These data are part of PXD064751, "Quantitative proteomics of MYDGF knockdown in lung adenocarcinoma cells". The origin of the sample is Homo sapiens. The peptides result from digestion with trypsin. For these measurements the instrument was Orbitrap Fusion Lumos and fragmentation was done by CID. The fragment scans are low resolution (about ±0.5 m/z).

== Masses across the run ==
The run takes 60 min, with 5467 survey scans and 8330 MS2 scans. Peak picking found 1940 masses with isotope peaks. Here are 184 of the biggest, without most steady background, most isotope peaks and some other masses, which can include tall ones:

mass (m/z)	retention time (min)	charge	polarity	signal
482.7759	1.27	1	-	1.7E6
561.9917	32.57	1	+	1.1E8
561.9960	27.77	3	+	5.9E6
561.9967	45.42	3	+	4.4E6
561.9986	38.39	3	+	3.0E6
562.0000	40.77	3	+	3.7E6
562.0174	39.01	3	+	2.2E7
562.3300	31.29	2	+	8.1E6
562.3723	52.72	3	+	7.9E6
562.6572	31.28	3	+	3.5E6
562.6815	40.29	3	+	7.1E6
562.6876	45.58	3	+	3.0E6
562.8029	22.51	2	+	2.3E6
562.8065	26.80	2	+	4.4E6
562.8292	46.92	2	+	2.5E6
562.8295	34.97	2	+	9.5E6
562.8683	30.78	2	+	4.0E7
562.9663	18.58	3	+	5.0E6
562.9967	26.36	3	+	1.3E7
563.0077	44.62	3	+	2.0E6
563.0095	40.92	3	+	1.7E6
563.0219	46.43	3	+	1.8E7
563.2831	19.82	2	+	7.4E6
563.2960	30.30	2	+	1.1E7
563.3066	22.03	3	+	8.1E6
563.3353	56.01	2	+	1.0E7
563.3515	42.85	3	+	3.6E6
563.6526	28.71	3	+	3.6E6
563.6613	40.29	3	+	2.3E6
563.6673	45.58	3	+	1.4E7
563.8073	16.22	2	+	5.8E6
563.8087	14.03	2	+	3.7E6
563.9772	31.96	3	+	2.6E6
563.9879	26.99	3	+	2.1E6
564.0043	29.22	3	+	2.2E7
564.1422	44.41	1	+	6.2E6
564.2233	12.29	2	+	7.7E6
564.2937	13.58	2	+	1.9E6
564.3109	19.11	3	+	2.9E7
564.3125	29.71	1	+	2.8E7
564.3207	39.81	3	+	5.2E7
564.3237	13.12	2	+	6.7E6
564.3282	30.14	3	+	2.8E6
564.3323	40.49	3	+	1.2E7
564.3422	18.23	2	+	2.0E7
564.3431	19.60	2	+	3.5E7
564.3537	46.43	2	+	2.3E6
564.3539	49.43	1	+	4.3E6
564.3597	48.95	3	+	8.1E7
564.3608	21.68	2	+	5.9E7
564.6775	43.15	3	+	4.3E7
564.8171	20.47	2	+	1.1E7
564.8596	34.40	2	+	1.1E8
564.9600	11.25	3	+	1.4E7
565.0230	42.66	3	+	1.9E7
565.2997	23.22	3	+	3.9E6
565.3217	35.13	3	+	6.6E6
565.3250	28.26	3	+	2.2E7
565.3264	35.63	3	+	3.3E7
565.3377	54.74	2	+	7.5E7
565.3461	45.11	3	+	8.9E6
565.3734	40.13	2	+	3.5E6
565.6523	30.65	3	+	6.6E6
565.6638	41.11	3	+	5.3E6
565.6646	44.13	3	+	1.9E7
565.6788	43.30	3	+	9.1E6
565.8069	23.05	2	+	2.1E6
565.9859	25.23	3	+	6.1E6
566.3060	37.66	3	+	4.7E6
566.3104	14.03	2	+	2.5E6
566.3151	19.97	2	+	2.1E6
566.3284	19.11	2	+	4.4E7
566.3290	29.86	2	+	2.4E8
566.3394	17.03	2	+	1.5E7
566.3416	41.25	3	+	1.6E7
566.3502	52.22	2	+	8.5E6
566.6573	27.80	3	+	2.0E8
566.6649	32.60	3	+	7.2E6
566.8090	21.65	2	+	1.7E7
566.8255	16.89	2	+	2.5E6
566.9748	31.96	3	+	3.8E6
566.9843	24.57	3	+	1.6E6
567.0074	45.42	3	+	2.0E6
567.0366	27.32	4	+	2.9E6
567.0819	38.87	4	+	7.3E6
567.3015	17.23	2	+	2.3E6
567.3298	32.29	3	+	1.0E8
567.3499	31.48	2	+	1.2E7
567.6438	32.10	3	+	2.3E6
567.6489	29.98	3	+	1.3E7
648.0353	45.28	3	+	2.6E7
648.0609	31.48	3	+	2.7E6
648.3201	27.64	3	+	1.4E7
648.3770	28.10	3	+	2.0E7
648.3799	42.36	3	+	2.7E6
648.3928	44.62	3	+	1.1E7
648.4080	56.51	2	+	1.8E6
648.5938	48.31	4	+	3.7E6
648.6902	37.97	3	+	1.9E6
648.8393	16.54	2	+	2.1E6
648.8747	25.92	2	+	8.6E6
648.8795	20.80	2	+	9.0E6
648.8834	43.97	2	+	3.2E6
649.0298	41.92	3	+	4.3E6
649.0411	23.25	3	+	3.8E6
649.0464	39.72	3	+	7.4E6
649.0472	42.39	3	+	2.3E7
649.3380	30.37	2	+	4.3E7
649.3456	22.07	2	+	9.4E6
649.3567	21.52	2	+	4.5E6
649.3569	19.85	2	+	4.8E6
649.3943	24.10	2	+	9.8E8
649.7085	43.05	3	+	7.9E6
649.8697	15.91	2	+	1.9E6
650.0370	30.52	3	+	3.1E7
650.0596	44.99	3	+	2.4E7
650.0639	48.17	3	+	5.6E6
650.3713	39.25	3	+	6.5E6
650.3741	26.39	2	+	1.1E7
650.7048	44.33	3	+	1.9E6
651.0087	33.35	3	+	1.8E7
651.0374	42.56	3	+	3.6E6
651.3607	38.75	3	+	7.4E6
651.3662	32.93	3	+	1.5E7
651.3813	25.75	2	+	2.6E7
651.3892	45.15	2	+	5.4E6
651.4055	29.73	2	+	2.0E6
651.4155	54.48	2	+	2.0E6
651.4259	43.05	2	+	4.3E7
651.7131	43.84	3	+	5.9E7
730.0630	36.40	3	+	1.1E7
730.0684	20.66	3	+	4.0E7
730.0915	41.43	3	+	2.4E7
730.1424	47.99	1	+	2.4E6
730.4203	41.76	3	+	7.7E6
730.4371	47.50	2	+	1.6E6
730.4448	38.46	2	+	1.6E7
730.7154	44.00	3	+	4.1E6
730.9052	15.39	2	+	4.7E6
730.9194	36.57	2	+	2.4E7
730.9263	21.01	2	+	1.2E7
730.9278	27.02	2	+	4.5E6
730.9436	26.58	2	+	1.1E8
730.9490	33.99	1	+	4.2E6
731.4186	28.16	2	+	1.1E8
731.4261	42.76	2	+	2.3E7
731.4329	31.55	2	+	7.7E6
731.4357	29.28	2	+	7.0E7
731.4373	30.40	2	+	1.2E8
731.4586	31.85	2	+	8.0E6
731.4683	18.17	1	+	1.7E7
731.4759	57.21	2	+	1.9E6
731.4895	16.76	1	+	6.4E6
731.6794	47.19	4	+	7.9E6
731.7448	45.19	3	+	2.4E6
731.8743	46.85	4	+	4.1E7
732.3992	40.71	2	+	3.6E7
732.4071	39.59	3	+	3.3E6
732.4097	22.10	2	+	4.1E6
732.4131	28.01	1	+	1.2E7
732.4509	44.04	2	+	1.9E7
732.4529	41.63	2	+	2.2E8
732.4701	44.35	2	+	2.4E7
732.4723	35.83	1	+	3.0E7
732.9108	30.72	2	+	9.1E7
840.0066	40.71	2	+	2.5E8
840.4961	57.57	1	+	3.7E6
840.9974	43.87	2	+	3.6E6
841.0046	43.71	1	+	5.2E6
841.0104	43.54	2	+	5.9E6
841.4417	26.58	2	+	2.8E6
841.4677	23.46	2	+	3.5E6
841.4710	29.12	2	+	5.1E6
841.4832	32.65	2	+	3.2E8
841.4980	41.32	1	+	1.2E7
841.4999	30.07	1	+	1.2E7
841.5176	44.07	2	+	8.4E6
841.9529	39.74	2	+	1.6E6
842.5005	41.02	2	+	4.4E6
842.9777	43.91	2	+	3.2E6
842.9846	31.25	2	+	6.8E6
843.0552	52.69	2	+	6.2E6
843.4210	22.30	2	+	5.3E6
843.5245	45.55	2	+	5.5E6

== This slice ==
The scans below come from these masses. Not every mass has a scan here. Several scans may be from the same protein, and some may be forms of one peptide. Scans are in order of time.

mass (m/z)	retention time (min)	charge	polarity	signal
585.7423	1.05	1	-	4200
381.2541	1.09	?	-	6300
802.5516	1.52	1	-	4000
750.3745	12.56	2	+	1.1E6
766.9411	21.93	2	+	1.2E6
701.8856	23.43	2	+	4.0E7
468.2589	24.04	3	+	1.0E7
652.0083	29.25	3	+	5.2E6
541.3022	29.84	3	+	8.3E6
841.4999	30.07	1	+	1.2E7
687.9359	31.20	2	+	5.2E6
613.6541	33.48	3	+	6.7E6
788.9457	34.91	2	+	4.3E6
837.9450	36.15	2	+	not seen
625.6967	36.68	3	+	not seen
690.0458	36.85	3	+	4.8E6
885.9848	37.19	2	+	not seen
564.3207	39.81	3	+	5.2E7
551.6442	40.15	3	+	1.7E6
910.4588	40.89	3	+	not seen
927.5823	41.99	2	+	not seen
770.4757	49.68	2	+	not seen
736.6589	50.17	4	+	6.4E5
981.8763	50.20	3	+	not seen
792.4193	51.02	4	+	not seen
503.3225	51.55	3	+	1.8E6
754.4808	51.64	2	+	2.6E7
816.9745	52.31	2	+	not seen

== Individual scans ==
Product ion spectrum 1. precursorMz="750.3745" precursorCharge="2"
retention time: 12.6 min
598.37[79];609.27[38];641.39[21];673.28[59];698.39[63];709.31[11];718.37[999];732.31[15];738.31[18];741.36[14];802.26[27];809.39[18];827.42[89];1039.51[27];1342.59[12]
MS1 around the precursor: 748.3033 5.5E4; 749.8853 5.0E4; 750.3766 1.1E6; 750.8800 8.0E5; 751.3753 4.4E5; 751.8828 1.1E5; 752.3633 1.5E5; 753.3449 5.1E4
Proposed peptide: (ac)-M(ox)DRPDEGPPAK(tmt)
Assignment confidence: confident
From: Testis-specific Y-encoded-like protein 2 (TSPYL2, Q9H2G4)
What each peak is: 598.37 y9++, 641.39 y4+, 673.28 b5+, 698.39 y5+, 802.26 b6+, 809.39 y6-H2O+, 827.42 y6+, 1039.51 y8+

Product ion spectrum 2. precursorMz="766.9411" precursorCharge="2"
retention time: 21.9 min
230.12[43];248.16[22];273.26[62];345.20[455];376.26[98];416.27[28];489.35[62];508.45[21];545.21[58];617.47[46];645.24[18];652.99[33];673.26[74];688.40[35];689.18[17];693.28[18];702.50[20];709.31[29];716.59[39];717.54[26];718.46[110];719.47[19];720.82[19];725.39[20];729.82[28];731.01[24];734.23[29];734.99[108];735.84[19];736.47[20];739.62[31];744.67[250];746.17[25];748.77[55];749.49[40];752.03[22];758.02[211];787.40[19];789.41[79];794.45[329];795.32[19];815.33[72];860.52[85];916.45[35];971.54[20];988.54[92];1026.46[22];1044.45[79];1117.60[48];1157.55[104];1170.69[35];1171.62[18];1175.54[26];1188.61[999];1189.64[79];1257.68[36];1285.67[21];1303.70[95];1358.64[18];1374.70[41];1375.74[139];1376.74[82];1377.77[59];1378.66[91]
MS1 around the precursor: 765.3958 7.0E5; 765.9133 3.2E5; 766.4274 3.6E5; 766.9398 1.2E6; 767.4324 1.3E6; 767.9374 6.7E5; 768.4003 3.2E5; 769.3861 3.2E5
Proposed peptide: (tmt)-N(deam)AEQAATQLK(tmt)
Assignment confidence: confident
From: Kinectin (KTN1, Q86UP2)
What each peak is: 345.20 b1+, 376.26 y1+, 416.27 b2+, 489.35 y2+, 545.21 b3+, 617.47 y3+, 673.26 b4+, 718.46 y4+, 719.47 y4+ 13C, 758.02 p-H2O++, 789.41 y5+, 815.33 b6+, 860.52 y6+, 916.45 b7+, 971.54 y7-NH3+, 988.54 y7+, 1026.46 b8-H2O+, 1044.45 b8+, 1117.60 y8+, 1157.55 b9+, 1170.69 y9-H2O+, 1188.61 y9+, 1189.64 y9+ 13C

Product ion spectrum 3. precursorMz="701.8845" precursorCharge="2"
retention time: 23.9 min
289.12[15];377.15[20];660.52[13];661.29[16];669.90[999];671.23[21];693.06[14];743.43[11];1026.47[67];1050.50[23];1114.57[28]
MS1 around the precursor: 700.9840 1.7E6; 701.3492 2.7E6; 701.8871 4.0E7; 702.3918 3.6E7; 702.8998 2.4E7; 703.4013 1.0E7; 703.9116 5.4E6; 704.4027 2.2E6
Proposed peptide: (tmt)-M(ox)PGELVLENR
Assignment confidence: probable
From: La-related protein 4 (LARP4, Q71RC2)
What each peak is: 289.12 y2+, 377.15 b1+, 743.43 y6+, 1026.47 y9+, 1114.57 b8+

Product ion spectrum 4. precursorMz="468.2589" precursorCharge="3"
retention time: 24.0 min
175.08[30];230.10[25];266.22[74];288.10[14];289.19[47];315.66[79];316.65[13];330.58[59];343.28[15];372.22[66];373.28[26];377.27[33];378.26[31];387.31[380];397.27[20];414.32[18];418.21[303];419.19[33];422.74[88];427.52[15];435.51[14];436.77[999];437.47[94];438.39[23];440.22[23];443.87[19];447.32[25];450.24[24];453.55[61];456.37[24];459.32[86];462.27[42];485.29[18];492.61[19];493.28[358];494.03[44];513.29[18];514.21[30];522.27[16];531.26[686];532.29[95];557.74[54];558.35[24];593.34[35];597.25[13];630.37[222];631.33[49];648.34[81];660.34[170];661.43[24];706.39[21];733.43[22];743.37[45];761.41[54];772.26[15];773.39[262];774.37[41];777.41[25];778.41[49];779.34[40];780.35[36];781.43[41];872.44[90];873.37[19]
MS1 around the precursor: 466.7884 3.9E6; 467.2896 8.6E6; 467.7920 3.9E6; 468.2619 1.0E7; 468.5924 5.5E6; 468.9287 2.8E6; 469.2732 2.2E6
The same neutral mass as scan 3, in a different charge state and at about the same time. Recurring here: scan 3's b1+, y2+ and y6+.
Proposed peptide: (tmt)-M(ox)PGELVLENR
Assignment confidence: confident
From: La-related protein 4 (LARP4, Q71RC2)
What each peak is: 175.08 y1+, 289.19 y2+, 315.66 y5++, 372.22 y6++, 377.27 b1+, 387.31 b5++, 418.21 y3+, 419.19 y3+ 13C, 436.77 y7++ or b6++, 493.28 b7++, 531.26 y4+ or b3+, 557.74 b8++, 630.37 y5+, 631.33 y5+ 13C, 660.34 b4+, 661.43 b4+ 13C, 743.37 y6+, 773.39 b5+, 774.37 b5+ 13C, 872.44 y7+ or b6+

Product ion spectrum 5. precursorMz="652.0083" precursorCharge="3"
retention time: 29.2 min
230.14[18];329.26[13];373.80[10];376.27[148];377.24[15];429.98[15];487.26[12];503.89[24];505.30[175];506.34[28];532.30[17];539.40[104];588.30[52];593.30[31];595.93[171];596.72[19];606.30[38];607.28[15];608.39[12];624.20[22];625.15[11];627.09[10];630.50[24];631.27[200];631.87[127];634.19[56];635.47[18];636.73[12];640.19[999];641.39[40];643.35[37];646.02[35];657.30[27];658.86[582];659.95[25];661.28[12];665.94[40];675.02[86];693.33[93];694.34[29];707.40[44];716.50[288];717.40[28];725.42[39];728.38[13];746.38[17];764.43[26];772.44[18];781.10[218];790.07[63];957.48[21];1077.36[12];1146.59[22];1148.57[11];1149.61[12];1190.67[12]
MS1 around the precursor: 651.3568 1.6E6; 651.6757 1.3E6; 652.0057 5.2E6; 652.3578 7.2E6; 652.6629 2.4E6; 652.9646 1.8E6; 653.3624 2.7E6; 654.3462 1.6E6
Proposed peptide: (tmt)-NWEAM(ox)EALASTEK(tmt)
Assignment confidence: confident
From: Kinectin (KTN1, Q86UP2)
What each peak is: 376.27 y1+, 377.24 y1+ 13C, 503.89 b6++, 505.30 y2+, 506.34 y2+ 13C, 539.40 y8++ or b7++, 588.30 y3-H2O+, 595.93 b8++, 606.30 y3+, 607.28 y3+ 13C, 631.27 a3+ or b9++, 646.02 p-H2O+++, 665.94 b10-H2O++, 675.02 b10++, 693.33 y4+, 694.34 y4+ 13C, 716.50 b11-H2O++, 725.42 b11++, 764.43 y5+, 781.10 b12-H2O++, 790.07 b12++

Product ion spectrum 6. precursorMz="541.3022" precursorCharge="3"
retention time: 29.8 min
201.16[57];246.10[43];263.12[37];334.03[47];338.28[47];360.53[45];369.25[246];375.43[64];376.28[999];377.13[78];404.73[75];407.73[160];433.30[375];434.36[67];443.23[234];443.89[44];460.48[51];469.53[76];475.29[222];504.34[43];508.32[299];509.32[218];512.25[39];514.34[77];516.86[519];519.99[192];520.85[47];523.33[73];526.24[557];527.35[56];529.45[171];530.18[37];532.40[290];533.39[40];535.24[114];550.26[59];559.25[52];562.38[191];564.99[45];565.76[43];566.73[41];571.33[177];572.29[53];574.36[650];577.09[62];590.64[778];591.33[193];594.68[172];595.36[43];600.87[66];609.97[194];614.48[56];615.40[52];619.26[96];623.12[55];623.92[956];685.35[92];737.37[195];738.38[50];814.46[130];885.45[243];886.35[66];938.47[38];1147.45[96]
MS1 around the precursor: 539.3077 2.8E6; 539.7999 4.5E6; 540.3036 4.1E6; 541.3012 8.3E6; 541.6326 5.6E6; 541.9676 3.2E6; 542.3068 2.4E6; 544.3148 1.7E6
Proposed peptide: (tmt)-DLINEAM(ox)DVK(tmt)
Assignment confidence: confident
From: Serine/threonine-protein kinase 4 (STK4, Q13043)
What each peak is: 369.25 y4++, 376.28 y1+, 377.13 y1+ 13C, 404.73 y5++, 407.73 b5++, 443.23 b6++, 475.29 y2+, 516.86 b7++, 526.24 y7++, 535.24 p-H2O+++, 571.33 b3+, 574.36 b8++, 623.92 b9++, 685.35 b4+, 737.37 y4+, 738.38 y4+ 13C, 814.46 b5+, 885.45 b6+, 886.35 b6+ 13C, 1147.45 b8+

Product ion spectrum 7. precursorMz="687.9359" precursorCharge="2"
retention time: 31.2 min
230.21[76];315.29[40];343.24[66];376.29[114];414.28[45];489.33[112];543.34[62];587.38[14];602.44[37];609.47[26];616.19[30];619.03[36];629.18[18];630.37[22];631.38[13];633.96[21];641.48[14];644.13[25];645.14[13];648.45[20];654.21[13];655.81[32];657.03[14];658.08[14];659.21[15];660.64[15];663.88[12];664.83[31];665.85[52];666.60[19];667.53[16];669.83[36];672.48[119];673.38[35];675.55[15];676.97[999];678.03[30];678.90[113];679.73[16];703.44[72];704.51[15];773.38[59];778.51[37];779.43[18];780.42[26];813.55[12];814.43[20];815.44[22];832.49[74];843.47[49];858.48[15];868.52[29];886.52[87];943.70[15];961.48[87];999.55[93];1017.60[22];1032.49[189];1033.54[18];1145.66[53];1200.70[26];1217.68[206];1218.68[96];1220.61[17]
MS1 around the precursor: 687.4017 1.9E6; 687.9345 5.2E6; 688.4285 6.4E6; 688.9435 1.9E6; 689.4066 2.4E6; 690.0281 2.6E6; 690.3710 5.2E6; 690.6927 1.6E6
Proposed peptide: (tmt)-IAEETILK(tmt)
Assignment confidence: confident
From: Protein FAM50B (FAM50B, Q9Y247)
What each peak is: 315.29 a1+, 343.24 b1+, 376.29 y1+, 414.28 b2+, 489.33 y2+, 543.34 b3+, 602.44 y3+, 672.48 b4+, 673.38 b4+ 13C, 678.90 p-H2O++, 703.44 y4+, 704.51 y4+ 13C, 773.38 b5+, 814.43 y5-H2O+, 815.44 y5-NH3+, 832.49 y5+, 868.52 b6-H2O+, 886.52 b6+, 961.48 y6+, 999.55 b7+, 1032.49 y7+, 1033.54 y7+ 13C

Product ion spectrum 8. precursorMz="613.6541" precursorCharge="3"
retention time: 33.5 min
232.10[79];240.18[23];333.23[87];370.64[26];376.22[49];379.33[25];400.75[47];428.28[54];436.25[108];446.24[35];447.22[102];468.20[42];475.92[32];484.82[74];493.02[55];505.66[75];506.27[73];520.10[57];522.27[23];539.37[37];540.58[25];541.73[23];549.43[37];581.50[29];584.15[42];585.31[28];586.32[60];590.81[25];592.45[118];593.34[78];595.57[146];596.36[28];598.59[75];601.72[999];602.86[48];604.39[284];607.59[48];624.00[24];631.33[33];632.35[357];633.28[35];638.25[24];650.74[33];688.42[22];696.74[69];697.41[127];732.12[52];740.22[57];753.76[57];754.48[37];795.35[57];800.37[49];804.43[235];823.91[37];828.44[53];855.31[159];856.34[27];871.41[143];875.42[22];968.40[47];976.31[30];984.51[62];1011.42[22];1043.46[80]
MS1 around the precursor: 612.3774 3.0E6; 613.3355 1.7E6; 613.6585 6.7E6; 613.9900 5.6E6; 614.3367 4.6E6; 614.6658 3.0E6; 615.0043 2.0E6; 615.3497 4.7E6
Proposed peptide: (tmt)-M(ox)VGVPAALDM(diox)MLTGR
Assignment confidence: possible
Runners-up: (tmt)-M(ox)VGVPAALDMM(diox)LTGR, possible
From: Trifunctional enzyme subunit alpha, mitochondrial (HADHA, P40939)
What each peak is, assuming the first: 232.10 y2+, 333.23 y3+, 436.25 b7++, 446.24 y4+, 595.57 y11-H2O++ or y11-NH3++, 604.39 y11++, 632.35 b4+, 633.28 b4+ 13C, 697.41 b11++, 740.22 y6+, 800.37 b6+, 804.43 b13++, 855.31 y7+, 856.34 y7+ 13C, 871.41 b7+, 968.40 y8+, 984.51 b8+

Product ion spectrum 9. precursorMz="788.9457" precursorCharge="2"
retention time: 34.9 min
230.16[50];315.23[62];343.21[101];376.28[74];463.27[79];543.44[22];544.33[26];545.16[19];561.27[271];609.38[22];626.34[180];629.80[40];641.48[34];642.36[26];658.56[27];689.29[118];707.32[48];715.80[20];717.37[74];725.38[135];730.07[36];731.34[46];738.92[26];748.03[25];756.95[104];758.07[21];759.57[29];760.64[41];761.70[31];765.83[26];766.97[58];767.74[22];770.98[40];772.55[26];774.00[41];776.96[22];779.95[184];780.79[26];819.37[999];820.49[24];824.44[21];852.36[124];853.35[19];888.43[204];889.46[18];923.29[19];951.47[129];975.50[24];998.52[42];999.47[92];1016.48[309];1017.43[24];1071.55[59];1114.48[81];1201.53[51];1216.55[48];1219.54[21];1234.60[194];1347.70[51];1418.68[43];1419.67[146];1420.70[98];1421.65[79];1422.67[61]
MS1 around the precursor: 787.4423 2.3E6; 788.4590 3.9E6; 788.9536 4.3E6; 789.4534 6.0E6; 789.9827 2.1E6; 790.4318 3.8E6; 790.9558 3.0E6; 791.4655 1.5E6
Proposed peptide: (tmt)-IW(diox)QYVYSK(tmt)
Assignment confidence: probable
From: Beta-centractin (ACTR1B, P42025) (or a close relative)
What each peak is: 315.23 a1+, 343.21 b1+, 376.28 y1+, 463.27 y2+, 561.27 b2+, 626.34 y3+, 689.29 b3+, 707.32 y4-H2O+, 725.38 y4+, 779.95 p-H2O++, 824.44 a4+, 852.36 b4+, 853.35 b4+ 13C, 888.43 y5+, 889.46 y5+ 13C, 951.47 b5+, 998.52 y6-H2O+, 999.47 y6-NH3+, 1016.48 y6+, 1017.43 y6+ 13C, 1114.48 b6+, 1201.53 b7+, 1216.55 y7-H2O+, 1234.60 y7+

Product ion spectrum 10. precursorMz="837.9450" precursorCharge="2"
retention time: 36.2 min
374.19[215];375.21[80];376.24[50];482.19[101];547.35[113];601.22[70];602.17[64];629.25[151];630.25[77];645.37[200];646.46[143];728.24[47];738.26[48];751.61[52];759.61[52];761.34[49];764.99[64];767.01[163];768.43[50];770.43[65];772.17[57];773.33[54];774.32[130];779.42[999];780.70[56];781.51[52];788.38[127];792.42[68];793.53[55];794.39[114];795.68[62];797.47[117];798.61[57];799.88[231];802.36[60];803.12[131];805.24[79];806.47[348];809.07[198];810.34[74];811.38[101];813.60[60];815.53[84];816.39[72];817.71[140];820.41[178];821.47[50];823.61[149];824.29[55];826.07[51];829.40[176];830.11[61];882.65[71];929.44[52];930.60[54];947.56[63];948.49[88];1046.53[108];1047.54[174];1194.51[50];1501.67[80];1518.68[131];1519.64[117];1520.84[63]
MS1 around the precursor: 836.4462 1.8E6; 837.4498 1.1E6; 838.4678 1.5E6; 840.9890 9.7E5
Proposed peptide: no confident match

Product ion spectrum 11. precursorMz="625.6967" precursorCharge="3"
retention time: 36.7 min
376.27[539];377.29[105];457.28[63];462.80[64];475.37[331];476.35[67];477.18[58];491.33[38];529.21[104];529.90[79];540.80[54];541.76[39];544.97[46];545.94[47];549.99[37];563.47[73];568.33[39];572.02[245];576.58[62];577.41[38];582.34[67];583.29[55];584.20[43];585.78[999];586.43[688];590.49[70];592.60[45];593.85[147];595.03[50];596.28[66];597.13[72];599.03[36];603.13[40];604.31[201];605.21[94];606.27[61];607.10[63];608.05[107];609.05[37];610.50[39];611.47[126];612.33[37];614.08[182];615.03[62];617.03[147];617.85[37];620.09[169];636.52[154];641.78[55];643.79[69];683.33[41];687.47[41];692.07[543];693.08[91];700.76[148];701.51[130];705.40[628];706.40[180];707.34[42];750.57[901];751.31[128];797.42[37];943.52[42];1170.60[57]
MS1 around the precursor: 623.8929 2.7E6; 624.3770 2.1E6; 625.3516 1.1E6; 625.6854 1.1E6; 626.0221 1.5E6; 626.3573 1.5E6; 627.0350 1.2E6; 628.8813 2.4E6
Proposed peptide: (tmt)-NLPEIM(ox)NITEVK(tmt)
Assignment confidence: confident
From: EKC/KEOPS complex subunit TPRKB (TPRKB, Q9Y3C4)
What each peak is: 376.27 y1+, 377.29 y1+ 13C, 475.37 y2+, 476.35 y2+ 13C, 529.21 b7++, 585.78 b8++, 604.31 y3+, 605.21 y3+ 13C, 620.09 p-H2O+++, 636.52 b9++, 683.33 b4+, 687.47 y4-H2O+, 692.07 b10-H2O++, 700.76 b10++ or y10-H2O++, 705.40 y4+, 706.40 y4+ 13C, 750.57 b11++, 943.52 b6+, 1170.60 b8+

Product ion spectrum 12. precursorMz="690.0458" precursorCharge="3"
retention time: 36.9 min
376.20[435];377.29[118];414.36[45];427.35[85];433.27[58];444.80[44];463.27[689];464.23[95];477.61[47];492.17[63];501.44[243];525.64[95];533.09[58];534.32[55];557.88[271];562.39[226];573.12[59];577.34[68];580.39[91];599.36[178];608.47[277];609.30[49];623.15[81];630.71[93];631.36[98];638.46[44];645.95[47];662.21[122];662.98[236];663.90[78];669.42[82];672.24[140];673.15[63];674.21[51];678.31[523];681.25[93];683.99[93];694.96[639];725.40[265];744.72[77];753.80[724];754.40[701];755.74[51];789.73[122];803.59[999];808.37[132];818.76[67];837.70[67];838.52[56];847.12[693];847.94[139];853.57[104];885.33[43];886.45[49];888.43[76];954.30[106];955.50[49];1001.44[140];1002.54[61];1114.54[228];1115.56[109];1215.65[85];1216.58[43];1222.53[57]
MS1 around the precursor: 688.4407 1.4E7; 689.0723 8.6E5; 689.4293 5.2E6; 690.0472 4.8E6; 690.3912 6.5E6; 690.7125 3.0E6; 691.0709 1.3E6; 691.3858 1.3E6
Proposed peptide: (tmt)-FGGGNPELLTQM(diox)VSK(tmt)
Assignment confidence: probable
From: Trifunctional enzyme subunit alpha, mitochondrial (HADHA, P40939)
What each peak is: 376.20 y1+, 427.35 y5++, 444.80 b7++, 463.27 y2+, 464.23 y2+ 13C, 492.17 b8-H2O++, 501.44 b8++, 557.88 b9++, 562.39 y3+, 599.36 b10-H2O++, 608.47 b10++, 662.21 b5+, 672.24 b11++, 683.99 p-H2O+++, 694.96 y10-H2O++, 725.40 y4+, 753.80 b12++, 789.73 y12++, 803.59 b13++, 847.12 b14++, 853.57 y5+, 888.43 b7+, 954.30 y6+, 1001.44 b8+, 1002.54 b8+ 13C, 1114.54 b9+, 1115.56 b9+ 13C, 1215.65 b10+, 1216.58 b10+ 13C

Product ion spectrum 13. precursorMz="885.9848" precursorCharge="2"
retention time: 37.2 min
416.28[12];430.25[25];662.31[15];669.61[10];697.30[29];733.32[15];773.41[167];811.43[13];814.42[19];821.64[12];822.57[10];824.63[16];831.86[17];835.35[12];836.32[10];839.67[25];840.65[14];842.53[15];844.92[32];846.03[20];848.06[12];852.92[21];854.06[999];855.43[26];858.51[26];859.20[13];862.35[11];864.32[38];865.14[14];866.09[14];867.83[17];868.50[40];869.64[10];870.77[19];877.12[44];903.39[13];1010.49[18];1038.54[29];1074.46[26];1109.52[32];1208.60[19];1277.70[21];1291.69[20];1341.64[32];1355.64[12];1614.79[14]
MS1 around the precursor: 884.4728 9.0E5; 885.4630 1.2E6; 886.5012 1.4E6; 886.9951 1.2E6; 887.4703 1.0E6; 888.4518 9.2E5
Proposed peptide: (tmt)-WM(ox)VAGLGNPGLPGTR
Assignment confidence: probable
From: Peptidyl-tRNA hydrolase (PTRH1, Q86Y79)
What each peak is: 430.25 y4+, 697.30 y7+, 773.41 b5-NH3+, 868.50 y9+, 869.64 y9+ 13C, 877.12 p-H2O++, 1038.54 y11+, 1074.46 b8+, 1109.52 y12+, 1341.64 b11+

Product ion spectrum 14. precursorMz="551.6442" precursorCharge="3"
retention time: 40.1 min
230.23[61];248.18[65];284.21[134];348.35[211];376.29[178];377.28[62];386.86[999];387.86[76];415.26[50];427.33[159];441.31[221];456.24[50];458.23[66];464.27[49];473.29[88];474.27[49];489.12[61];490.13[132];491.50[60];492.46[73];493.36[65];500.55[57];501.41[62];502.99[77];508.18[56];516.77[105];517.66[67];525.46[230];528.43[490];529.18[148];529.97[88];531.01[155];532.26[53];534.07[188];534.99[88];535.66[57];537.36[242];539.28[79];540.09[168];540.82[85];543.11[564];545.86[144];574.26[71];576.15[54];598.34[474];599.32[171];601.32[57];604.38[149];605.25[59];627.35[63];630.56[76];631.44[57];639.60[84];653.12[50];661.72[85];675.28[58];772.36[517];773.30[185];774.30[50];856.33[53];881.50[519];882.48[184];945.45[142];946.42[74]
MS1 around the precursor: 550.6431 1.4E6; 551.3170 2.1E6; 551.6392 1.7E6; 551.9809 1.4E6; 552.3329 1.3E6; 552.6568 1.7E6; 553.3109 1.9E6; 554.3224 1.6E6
Proposed peptide: (tmt)-TGPLPWPAGFQPR
Assignment confidence: confident
From: Lethal(2) giant larvae protein homolog 1 (LLGL1, Q15334)
What each peak is: 348.35 b5++, 386.86 y7++, 441.31 b6++, 490.13 b7++, 525.46 b8++, 528.43 y9++, 529.18 y4-H2O+, 545.86 p-H2O+++, 598.34 b4+, 599.32 b4+ 13C, 604.38 y5+, 605.25 y5+ 13C, 627.35 b10++, 661.72 y12++, 675.28 y6+, 772.36 y7+, 773.30 y7+ 13C, 881.50 b6+, 882.48 b6+ 13C

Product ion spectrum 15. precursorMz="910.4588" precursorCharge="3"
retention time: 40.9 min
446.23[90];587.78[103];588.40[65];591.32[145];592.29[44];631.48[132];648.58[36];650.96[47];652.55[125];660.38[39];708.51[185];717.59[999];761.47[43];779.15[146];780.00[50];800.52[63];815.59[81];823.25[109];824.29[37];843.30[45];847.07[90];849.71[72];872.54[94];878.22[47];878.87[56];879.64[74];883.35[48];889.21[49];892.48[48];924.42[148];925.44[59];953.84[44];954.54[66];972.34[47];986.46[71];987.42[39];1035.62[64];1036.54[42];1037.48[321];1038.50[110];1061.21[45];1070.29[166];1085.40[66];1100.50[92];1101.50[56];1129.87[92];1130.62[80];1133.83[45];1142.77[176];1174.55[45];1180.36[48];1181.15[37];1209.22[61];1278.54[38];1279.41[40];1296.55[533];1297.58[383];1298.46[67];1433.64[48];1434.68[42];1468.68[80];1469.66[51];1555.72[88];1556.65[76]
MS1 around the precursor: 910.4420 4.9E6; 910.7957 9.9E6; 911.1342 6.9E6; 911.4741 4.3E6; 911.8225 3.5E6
Proposed peptide: (tmt)-FVDGLM(diox)IHSGDPVNYYVDTAVR
Assignment confidence: probable
From: Small ribosomal subunit protein uS3 (RPS3, P23396)
What each peak is: 446.23 y4+, 587.78 b8++, 591.32 b3+, 592.29 b3+ 13C, 631.48 b9++, 660.38 y6+, 708.51 b11-H2O++, 717.59 b11++, 761.47 b5+, 815.59 b13++, 823.25 y7+, 824.29 y7+ 13C, 847.07 y15++, 872.54 b14++, 924.42 b6+, 925.44 b6+ 13C, 953.84 b15++, 986.46 y8+, 987.42 y8+ 13C, 1035.62 b16++, 1037.48 b7+, 1038.50 b7+ 13C, 1070.29 y19++, 1100.50 y9+, 1101.50 y9+ 13C, 1142.77 b18++, 1174.55 b8+, 1296.55 y11+, 1297.58 y11+ 13C, 1433.64 b11+, 1434.68 b11+ 13C, 1468.68 y13+, 1469.66 y13+ 13C, 1555.72 y14+, 1556.65 y14+ 13C

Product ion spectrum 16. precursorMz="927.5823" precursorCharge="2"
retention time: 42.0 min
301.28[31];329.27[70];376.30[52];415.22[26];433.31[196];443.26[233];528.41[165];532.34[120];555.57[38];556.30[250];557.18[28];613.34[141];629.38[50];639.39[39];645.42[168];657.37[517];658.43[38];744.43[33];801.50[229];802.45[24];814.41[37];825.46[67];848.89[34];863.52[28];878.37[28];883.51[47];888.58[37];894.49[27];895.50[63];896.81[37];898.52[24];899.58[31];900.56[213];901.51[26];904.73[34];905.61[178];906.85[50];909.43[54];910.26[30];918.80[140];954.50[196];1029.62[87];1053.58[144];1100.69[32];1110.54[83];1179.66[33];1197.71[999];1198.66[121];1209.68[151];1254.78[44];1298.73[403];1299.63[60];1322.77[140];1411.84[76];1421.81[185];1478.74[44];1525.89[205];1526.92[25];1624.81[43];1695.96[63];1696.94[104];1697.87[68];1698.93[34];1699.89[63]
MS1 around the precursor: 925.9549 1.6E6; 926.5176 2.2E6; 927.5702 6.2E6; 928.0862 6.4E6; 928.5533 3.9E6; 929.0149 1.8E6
Proposed peptide: (tmt)-VNITPAEVGVLVGK(tmt)
Assignment confidence: confident
From: Profilin-1 (PFN1, P07737)
What each peak is: 301.28 a1+, 329.27 b1+, 376.30 y1+, 433.31 y2+, 443.26 b2+, 528.41 a3+, 532.34 y3+, 556.30 b3+, 557.18 b3+ 13C, 629.38 a4+, 639.39 b4-H2O+, 645.42 y4+, 657.37 b4+, 658.43 b4+ 13C, 744.43 y5+, 801.50 y6+, 802.45 y6+ 13C, 825.46 b6+, 883.51 y7-NH3+, 900.56 y7+, 901.51 y7+ 13C, 918.80 p-H2O++, 954.50 b7+, 1029.62 y8+, 1053.58 b8+, 1100.69 y9+, 1110.54 b9+, 1179.66 y10-H2O+, 1197.71 y10+, 1198.66 y10+ 13C, 1209.68 b10+, 1298.73 y11+, 1299.63 y11+ 13C, 1322.77 b11+, 1411.84 y12+, 1421.81 b12+, 1478.74 b13+, 1525.89 y13+, 1526.92 y13+ 13C

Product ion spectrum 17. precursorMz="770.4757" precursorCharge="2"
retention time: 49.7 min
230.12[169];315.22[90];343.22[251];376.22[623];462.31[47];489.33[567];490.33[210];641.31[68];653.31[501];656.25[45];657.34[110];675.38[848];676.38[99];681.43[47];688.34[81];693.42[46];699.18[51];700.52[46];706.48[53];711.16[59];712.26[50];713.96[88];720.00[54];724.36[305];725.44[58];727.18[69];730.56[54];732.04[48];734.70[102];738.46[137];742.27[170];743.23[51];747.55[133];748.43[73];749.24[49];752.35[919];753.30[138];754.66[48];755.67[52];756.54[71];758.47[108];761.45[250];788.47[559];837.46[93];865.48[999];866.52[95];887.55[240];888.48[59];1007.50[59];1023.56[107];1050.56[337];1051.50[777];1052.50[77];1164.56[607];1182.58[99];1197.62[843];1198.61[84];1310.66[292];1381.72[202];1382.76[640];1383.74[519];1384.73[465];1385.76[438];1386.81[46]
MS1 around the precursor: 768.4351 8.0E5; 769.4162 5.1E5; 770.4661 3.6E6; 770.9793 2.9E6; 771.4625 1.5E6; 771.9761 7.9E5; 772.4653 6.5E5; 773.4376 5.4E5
Proposed peptide: (tmt)-LFM(diox)VLWLK(tmt)
Assignment confidence: probable
From: Chloride intracellular channel protein 1 (CLIC1, O00299)
What each peak is: 315.22 a1+, 343.22 b1+, 376.22 y1+, 462.31 a2+, 489.33 y2+, 653.31 b3+, 657.34 y3-H2O+, 675.38 y3+, 676.38 y3+ 13C, 752.35 b4+, 753.30 b4+ 13C, 761.45 p-H2O++, 788.47 y4+, 837.46 a5+, 865.48 b5+, 866.52 b5+ 13C, 887.55 y5+, 888.48 y5+ 13C, 1023.56 a6+, 1050.56 y6+, 1051.50 b6+, 1052.50 b6+ 13C, 1164.56 b7+, 1197.62 y7+, 1198.61 y7+ 13C

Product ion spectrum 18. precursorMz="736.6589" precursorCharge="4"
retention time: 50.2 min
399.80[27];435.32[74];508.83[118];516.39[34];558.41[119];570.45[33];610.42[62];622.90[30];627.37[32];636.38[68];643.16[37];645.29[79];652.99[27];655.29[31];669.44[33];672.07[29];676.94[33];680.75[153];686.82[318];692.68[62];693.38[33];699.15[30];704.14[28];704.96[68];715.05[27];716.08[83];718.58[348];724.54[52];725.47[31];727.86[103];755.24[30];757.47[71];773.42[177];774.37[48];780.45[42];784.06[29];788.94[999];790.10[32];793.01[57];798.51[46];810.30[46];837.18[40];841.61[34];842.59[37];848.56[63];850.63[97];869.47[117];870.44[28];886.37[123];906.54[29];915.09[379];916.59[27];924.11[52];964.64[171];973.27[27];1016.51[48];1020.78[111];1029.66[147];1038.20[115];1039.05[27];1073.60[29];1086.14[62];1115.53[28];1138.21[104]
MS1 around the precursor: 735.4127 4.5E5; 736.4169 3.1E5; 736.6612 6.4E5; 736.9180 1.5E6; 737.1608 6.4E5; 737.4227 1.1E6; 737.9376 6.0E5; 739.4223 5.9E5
Proposed peptide: (tmt)-LNLVEAFVEDAELRQTLQEDLLR
Assignment confidence: confident
From: DNA mismatch repair protein Msh2 (MSH2, P43246)
What each peak is: 508.83 b7++, 516.39 y4+, 558.41 y9++ or b8++, 570.45 b3+, 645.29 y5+, 669.44 b4+, 716.08 b11++ or y18+++, 757.47 y12++, 773.42 y6+, 774.37 y6+ 13C, 793.01 y13++, 798.51 b5+, 850.63 y14++, 869.47 b6+, 870.44 b6+ 13C, 886.37 y7+, 915.09 y15++ or b14++, 964.64 y16++, 1016.51 b7+, 1020.78 b16-H2O++, 1029.66 b16++, 1038.20 y17++, 1073.60 y18++, 1086.14 b17++, 1138.21 y19++

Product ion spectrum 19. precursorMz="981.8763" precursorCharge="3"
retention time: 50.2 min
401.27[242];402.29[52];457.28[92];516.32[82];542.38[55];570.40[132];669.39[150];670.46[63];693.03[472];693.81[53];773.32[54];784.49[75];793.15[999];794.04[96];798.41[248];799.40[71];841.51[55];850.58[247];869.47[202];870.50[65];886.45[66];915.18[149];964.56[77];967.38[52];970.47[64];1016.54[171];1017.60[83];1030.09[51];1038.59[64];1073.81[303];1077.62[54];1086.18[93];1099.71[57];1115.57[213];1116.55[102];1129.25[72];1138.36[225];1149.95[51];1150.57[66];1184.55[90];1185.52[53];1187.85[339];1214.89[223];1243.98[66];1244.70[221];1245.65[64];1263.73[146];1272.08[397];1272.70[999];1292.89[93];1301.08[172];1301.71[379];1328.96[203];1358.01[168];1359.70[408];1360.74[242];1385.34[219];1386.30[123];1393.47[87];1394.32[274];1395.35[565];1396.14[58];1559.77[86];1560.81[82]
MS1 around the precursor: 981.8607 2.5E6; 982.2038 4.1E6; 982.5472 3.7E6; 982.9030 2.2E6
Same neutral mass as scan 18, in a different charge state and at about the same time. Shared peaks include scan 18's y4+, y6+, y7+, y13++, y14++, y16++, y18++ and y19++.
Proposed peptide: (tmt)-LNLVEAFVEDAELRQTLQEDLLR
Assignment confidence: confident
From: DNA mismatch repair protein Msh2 (MSH2, P43246)
What each peak is: 401.27 y3+, 402.29 y3+ 13C, 457.28 b2+, 516.32 y4+, 542.38 a3+, 570.40 b3+, 669.39 b4+, 670.46 b4+ 13C, 693.03 y11++, 773.32 y6+, 793.15 y13++, 798.41 b5+, 799.40 b5+ 13C, 850.58 y14++, 869.47 b6+, 870.50 b6+ 13C, 886.45 y7+, 915.18 b14++ or y15++, 964.56 y16++, 1016.54 b7+, 1017.60 b7+ 13C, 1073.81 y18++, 1086.18 b17++, 1115.57 y9+, 1116.55 y9+ 13C, 1129.25 y19-H2O++, 1138.36 y19++, 1150.57 b18++, 1187.85 y20++, 1214.89 b19++, 1243.98 y21++, 1244.70 b9+, 1245.65 b9+ 13C, 1272.08 b20++, 1301.08 y22++, 1328.96 b21++, 1359.70 b10+, 1360.74 b10+ 13C, 1385.34 b22++, 1559.77 b12+, 1560.81 b12+ 13C

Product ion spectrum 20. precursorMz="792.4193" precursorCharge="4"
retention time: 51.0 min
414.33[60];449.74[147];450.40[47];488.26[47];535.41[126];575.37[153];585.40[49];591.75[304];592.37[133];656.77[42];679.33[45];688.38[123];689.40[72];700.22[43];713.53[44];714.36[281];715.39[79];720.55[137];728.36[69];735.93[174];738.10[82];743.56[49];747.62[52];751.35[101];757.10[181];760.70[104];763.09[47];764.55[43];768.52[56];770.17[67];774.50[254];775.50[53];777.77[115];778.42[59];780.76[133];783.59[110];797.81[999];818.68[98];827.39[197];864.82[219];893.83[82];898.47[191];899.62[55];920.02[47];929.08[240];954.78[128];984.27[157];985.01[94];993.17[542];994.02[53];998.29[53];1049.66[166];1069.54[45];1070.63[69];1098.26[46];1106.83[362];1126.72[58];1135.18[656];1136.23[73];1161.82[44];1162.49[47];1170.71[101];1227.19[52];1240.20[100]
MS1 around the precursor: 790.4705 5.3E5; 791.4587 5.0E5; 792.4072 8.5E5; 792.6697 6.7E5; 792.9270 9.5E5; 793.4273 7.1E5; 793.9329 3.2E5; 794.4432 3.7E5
Proposed peptide: (tmt)-NQLEIQNLQEDWDHFEPLLSSLLR
Assignment confidence: confident
From: Pyruvate dehydrogenase phosphatase regulatory subunit, mitochondrial (PDPR, Q8NCN5)
What each peak is: 449.74 y8++, 488.26 y4+, 535.41 b7++, 575.37 y5+, 585.40 b3+, 591.75 b8++, 688.38 y6+, 689.40 y6+ 13C, 714.36 b4+, 715.39 b4+ 13C, 720.55 b10++, 738.10 y18+++, 780.76 y19+++, 797.81 y13-H2O++, 818.68 y20+++, 827.39 b5+, 864.82 y14++, 898.47 y8+, 899.62 y8+ 13C, 929.08 y15++, 993.17 y16++, 1049.66 y17++, 1069.54 b7+, 1070.63 b15++, 1106.83 y18++, 1135.18 b16++, 1170.71 y19++, 1227.19 y20++, 1240.20 b18++

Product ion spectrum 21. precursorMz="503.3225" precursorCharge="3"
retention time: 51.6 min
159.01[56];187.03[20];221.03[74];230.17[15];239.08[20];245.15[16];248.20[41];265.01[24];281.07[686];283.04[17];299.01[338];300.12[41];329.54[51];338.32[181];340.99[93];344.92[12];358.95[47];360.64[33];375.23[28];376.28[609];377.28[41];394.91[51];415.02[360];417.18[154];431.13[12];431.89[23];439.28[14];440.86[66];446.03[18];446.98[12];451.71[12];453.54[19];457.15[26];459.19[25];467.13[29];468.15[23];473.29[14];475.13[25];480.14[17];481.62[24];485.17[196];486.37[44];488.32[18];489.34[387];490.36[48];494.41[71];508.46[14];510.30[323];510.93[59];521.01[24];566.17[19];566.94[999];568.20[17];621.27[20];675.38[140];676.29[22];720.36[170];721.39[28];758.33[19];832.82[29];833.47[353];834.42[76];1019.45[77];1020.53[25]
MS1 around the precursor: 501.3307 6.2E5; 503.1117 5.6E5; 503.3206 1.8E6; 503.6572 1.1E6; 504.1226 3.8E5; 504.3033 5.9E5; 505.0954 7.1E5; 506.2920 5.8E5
Relative to scan 17, the neutral mass is about 31.99 Da lighter. Recurring here: that scan's y1+, y2+ and y3+. Moved by the same mass: that scan's b4+ to 720.36, b5+ to 833.47, b6+ to 1019.45.
Proposed peptide: (tmt)-LFMVLWLK(tmt)
Assignment confidence: confident
From: Chloride intracellular channel protein 1 (CLIC1, O00299)
What each peak is: 159.01 imm W, 338.32 y3++, 360.64 b4++, 376.28 y1+, 377.28 y1+ 13C, 394.91 y4++, 417.18 b5++, 489.34 y2+, 510.30 b6++ or y6++, 566.94 b7++, 675.38 y3+, 676.29 y3+ 13C, 720.36 b4+, 721.39 b4+ 13C, 833.47 b5+, 834.42 b5+ 13C, 1019.45 b6+, 1020.53 b6+ 13C

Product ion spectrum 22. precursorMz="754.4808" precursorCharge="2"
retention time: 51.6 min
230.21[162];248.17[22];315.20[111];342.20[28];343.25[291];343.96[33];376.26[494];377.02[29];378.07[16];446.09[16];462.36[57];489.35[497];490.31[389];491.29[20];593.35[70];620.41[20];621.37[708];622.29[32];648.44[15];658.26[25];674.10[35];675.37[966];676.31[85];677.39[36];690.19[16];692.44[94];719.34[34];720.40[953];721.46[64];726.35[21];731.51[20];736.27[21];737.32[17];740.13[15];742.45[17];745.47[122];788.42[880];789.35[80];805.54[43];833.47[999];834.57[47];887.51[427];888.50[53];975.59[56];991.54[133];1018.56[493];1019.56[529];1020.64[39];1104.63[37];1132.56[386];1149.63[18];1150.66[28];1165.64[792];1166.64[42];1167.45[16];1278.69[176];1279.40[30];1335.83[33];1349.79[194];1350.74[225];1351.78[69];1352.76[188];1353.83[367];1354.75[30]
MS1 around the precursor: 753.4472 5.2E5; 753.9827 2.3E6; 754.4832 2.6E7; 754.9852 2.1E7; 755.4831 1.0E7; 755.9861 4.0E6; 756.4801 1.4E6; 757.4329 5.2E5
The same neutral mass as scan 21, in a different charge state and at about the same time. Shared peaks include that scan's b4+, b5+, b6+, y1+, y2+ and y3+.
Proposed peptide: (tmt)-LFMVLWLK(tmt)
Assignment confidence: confident
From: Chloride intracellular channel protein 1 (CLIC1, O00299)
What each peak is: 315.20 a1+, 343.25 b1+, 376.26 y1+, 462.36 a2+, 489.35 y2+, 593.35 a3+, 621.37 b3+, 622.29 b3+ 13C, 675.37 y3+, 676.31 y3+ 13C, 692.44 a4+, 720.40 b4+, 721.46 b4+ 13C, 745.47 p-H2O++, 788.42 y4+, 789.35 y4+ 13C, 805.54 a5+, 833.47 b5+, 834.57 b5+ 13C, 887.51 y5+, 888.50 y5+ 13C, 991.54 a6+, 1018.56 y6+, 1019.56 b6+, 1020.64 b6+ 13C, 1104.63 a7+, 1132.56 b7+, 1165.64 y7+, 1166.64 y7+ 13C

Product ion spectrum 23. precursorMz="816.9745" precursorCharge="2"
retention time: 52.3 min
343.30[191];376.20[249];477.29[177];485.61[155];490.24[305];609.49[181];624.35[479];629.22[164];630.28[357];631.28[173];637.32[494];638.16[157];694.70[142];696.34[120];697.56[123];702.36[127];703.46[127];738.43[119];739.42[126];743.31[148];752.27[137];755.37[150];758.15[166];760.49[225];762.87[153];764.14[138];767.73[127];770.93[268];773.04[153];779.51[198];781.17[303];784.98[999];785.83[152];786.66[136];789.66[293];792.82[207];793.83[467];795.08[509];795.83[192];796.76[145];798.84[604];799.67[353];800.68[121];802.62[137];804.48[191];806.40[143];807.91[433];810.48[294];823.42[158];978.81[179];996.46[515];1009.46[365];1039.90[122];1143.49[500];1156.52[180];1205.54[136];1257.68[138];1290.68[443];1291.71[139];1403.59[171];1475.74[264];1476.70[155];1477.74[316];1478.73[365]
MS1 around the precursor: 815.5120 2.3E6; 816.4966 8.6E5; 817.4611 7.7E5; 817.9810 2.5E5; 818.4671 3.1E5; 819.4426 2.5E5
Proposed peptide: (tmt)-LFFWWFTK(tmt)
Assignment confidence: confident
From: ATP-binding cassette sub-family C member 3 (ABCC3, O15438)
What each peak is: 343.30 b1+, 376.20 y1+, 477.29 y2+, 490.24 b2+, 624.35 y3+, 637.32 b3+, 638.16 b3+ 13C, 807.91 p-H2O++, 810.48 y4+, 823.42 b4+, 996.46 y5+, 1009.46 b5+, 1143.49 y6+, 1156.52 b6+, 1257.68 b7+, 1290.68 y7+, 1291.71 y7+ 13C

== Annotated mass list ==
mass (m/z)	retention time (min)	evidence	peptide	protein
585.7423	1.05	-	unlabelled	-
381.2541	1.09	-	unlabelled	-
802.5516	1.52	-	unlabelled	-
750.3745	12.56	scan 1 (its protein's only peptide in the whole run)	(ac)-M(ox)DRPDEGPPAK(tmt)	TSPYL2 (rests on one peptide)
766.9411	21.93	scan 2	(tmt)-N(deam)AEQAATQLK(tmt)	KTN1
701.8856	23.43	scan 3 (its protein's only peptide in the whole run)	(tmt)-M(ox)PGELVLENR	LARP4 (rests on one peptide)
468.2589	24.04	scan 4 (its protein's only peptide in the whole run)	(tmt)-M(ox)PGELVLENR	LARP4 (rests on one peptide)
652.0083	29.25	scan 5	(tmt)-NWEAM(ox)EALASTEK(tmt)	KTN1
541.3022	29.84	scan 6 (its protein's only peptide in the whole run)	(tmt)-DLINEAM(ox)DVK(tmt)	STK4 (rests on one peptide)
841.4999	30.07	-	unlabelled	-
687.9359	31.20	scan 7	(tmt)-IAEETILK(tmt)	FAM50B
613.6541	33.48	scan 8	(tmt)-M(ox)VGVPAALDM(diox)MLTGR (site uncertain)	HADHA
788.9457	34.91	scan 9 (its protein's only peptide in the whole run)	(tmt)-IW(diox)QYVYSK(tmt)	ACTR1B (or a close relative) (rests on one peptide)
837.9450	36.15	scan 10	unlabelled	-
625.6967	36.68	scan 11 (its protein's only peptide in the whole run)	(tmt)-NLPEIM(ox)NITEVK(tmt)	TPRKB (rests on one peptide)
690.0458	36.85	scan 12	(tmt)-FGGGNPELLTQM(diox)VSK(tmt)	HADHA
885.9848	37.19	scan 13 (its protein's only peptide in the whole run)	(tmt)-WM(ox)VAGLGNPGLPGTR	PTRH1 (rests on one peptide)
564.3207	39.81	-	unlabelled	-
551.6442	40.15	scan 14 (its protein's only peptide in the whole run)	(tmt)-TGPLPWPAGFQPR	LLGL1 (rests on one peptide)
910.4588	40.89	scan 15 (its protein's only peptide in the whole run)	(tmt)-FVDGLM(diox)IHSGDPVNYYVDTAVR	RPS3 (rests on one peptide)
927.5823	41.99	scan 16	(tmt)-VNITPAEVGVLVGK(tmt)	PFN1
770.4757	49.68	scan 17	(tmt)-LFM(diox)VLWLK(tmt)	CLIC1
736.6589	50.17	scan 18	(tmt)-LNLVEAFVEDAELRQTLQEDLLR	MSH2
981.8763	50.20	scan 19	(tmt)-LNLVEAFVEDAELRQTLQEDLLR	MSH2
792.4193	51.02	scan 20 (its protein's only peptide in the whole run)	(tmt)-NQLEIQNLQEDWDHFEPLLSSLLR	PDPR (rests on one peptide)
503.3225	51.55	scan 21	(tmt)-LFMVLWLK(tmt)	CLIC1
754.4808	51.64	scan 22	(tmt)-LFMVLWLK(tmt)	CLIC1
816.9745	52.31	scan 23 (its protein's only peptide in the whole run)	(tmt)-LFFWWFTK(tmt)	ABCC3 (rests on one peptide)

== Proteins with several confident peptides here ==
- Scans 2 and 5: 2 peptides of Kinectin (KTN1, Q86UP2). These scans cover residues 478-487 and 1036-1048 of its 1357 residues.
- Scans 8 and 12: 2 peptides of Trifunctional enzyme subunit alpha, mitochondrial (HADHA, P40939). These scans cover residues 191-205 and 611-625 of its 763 residues.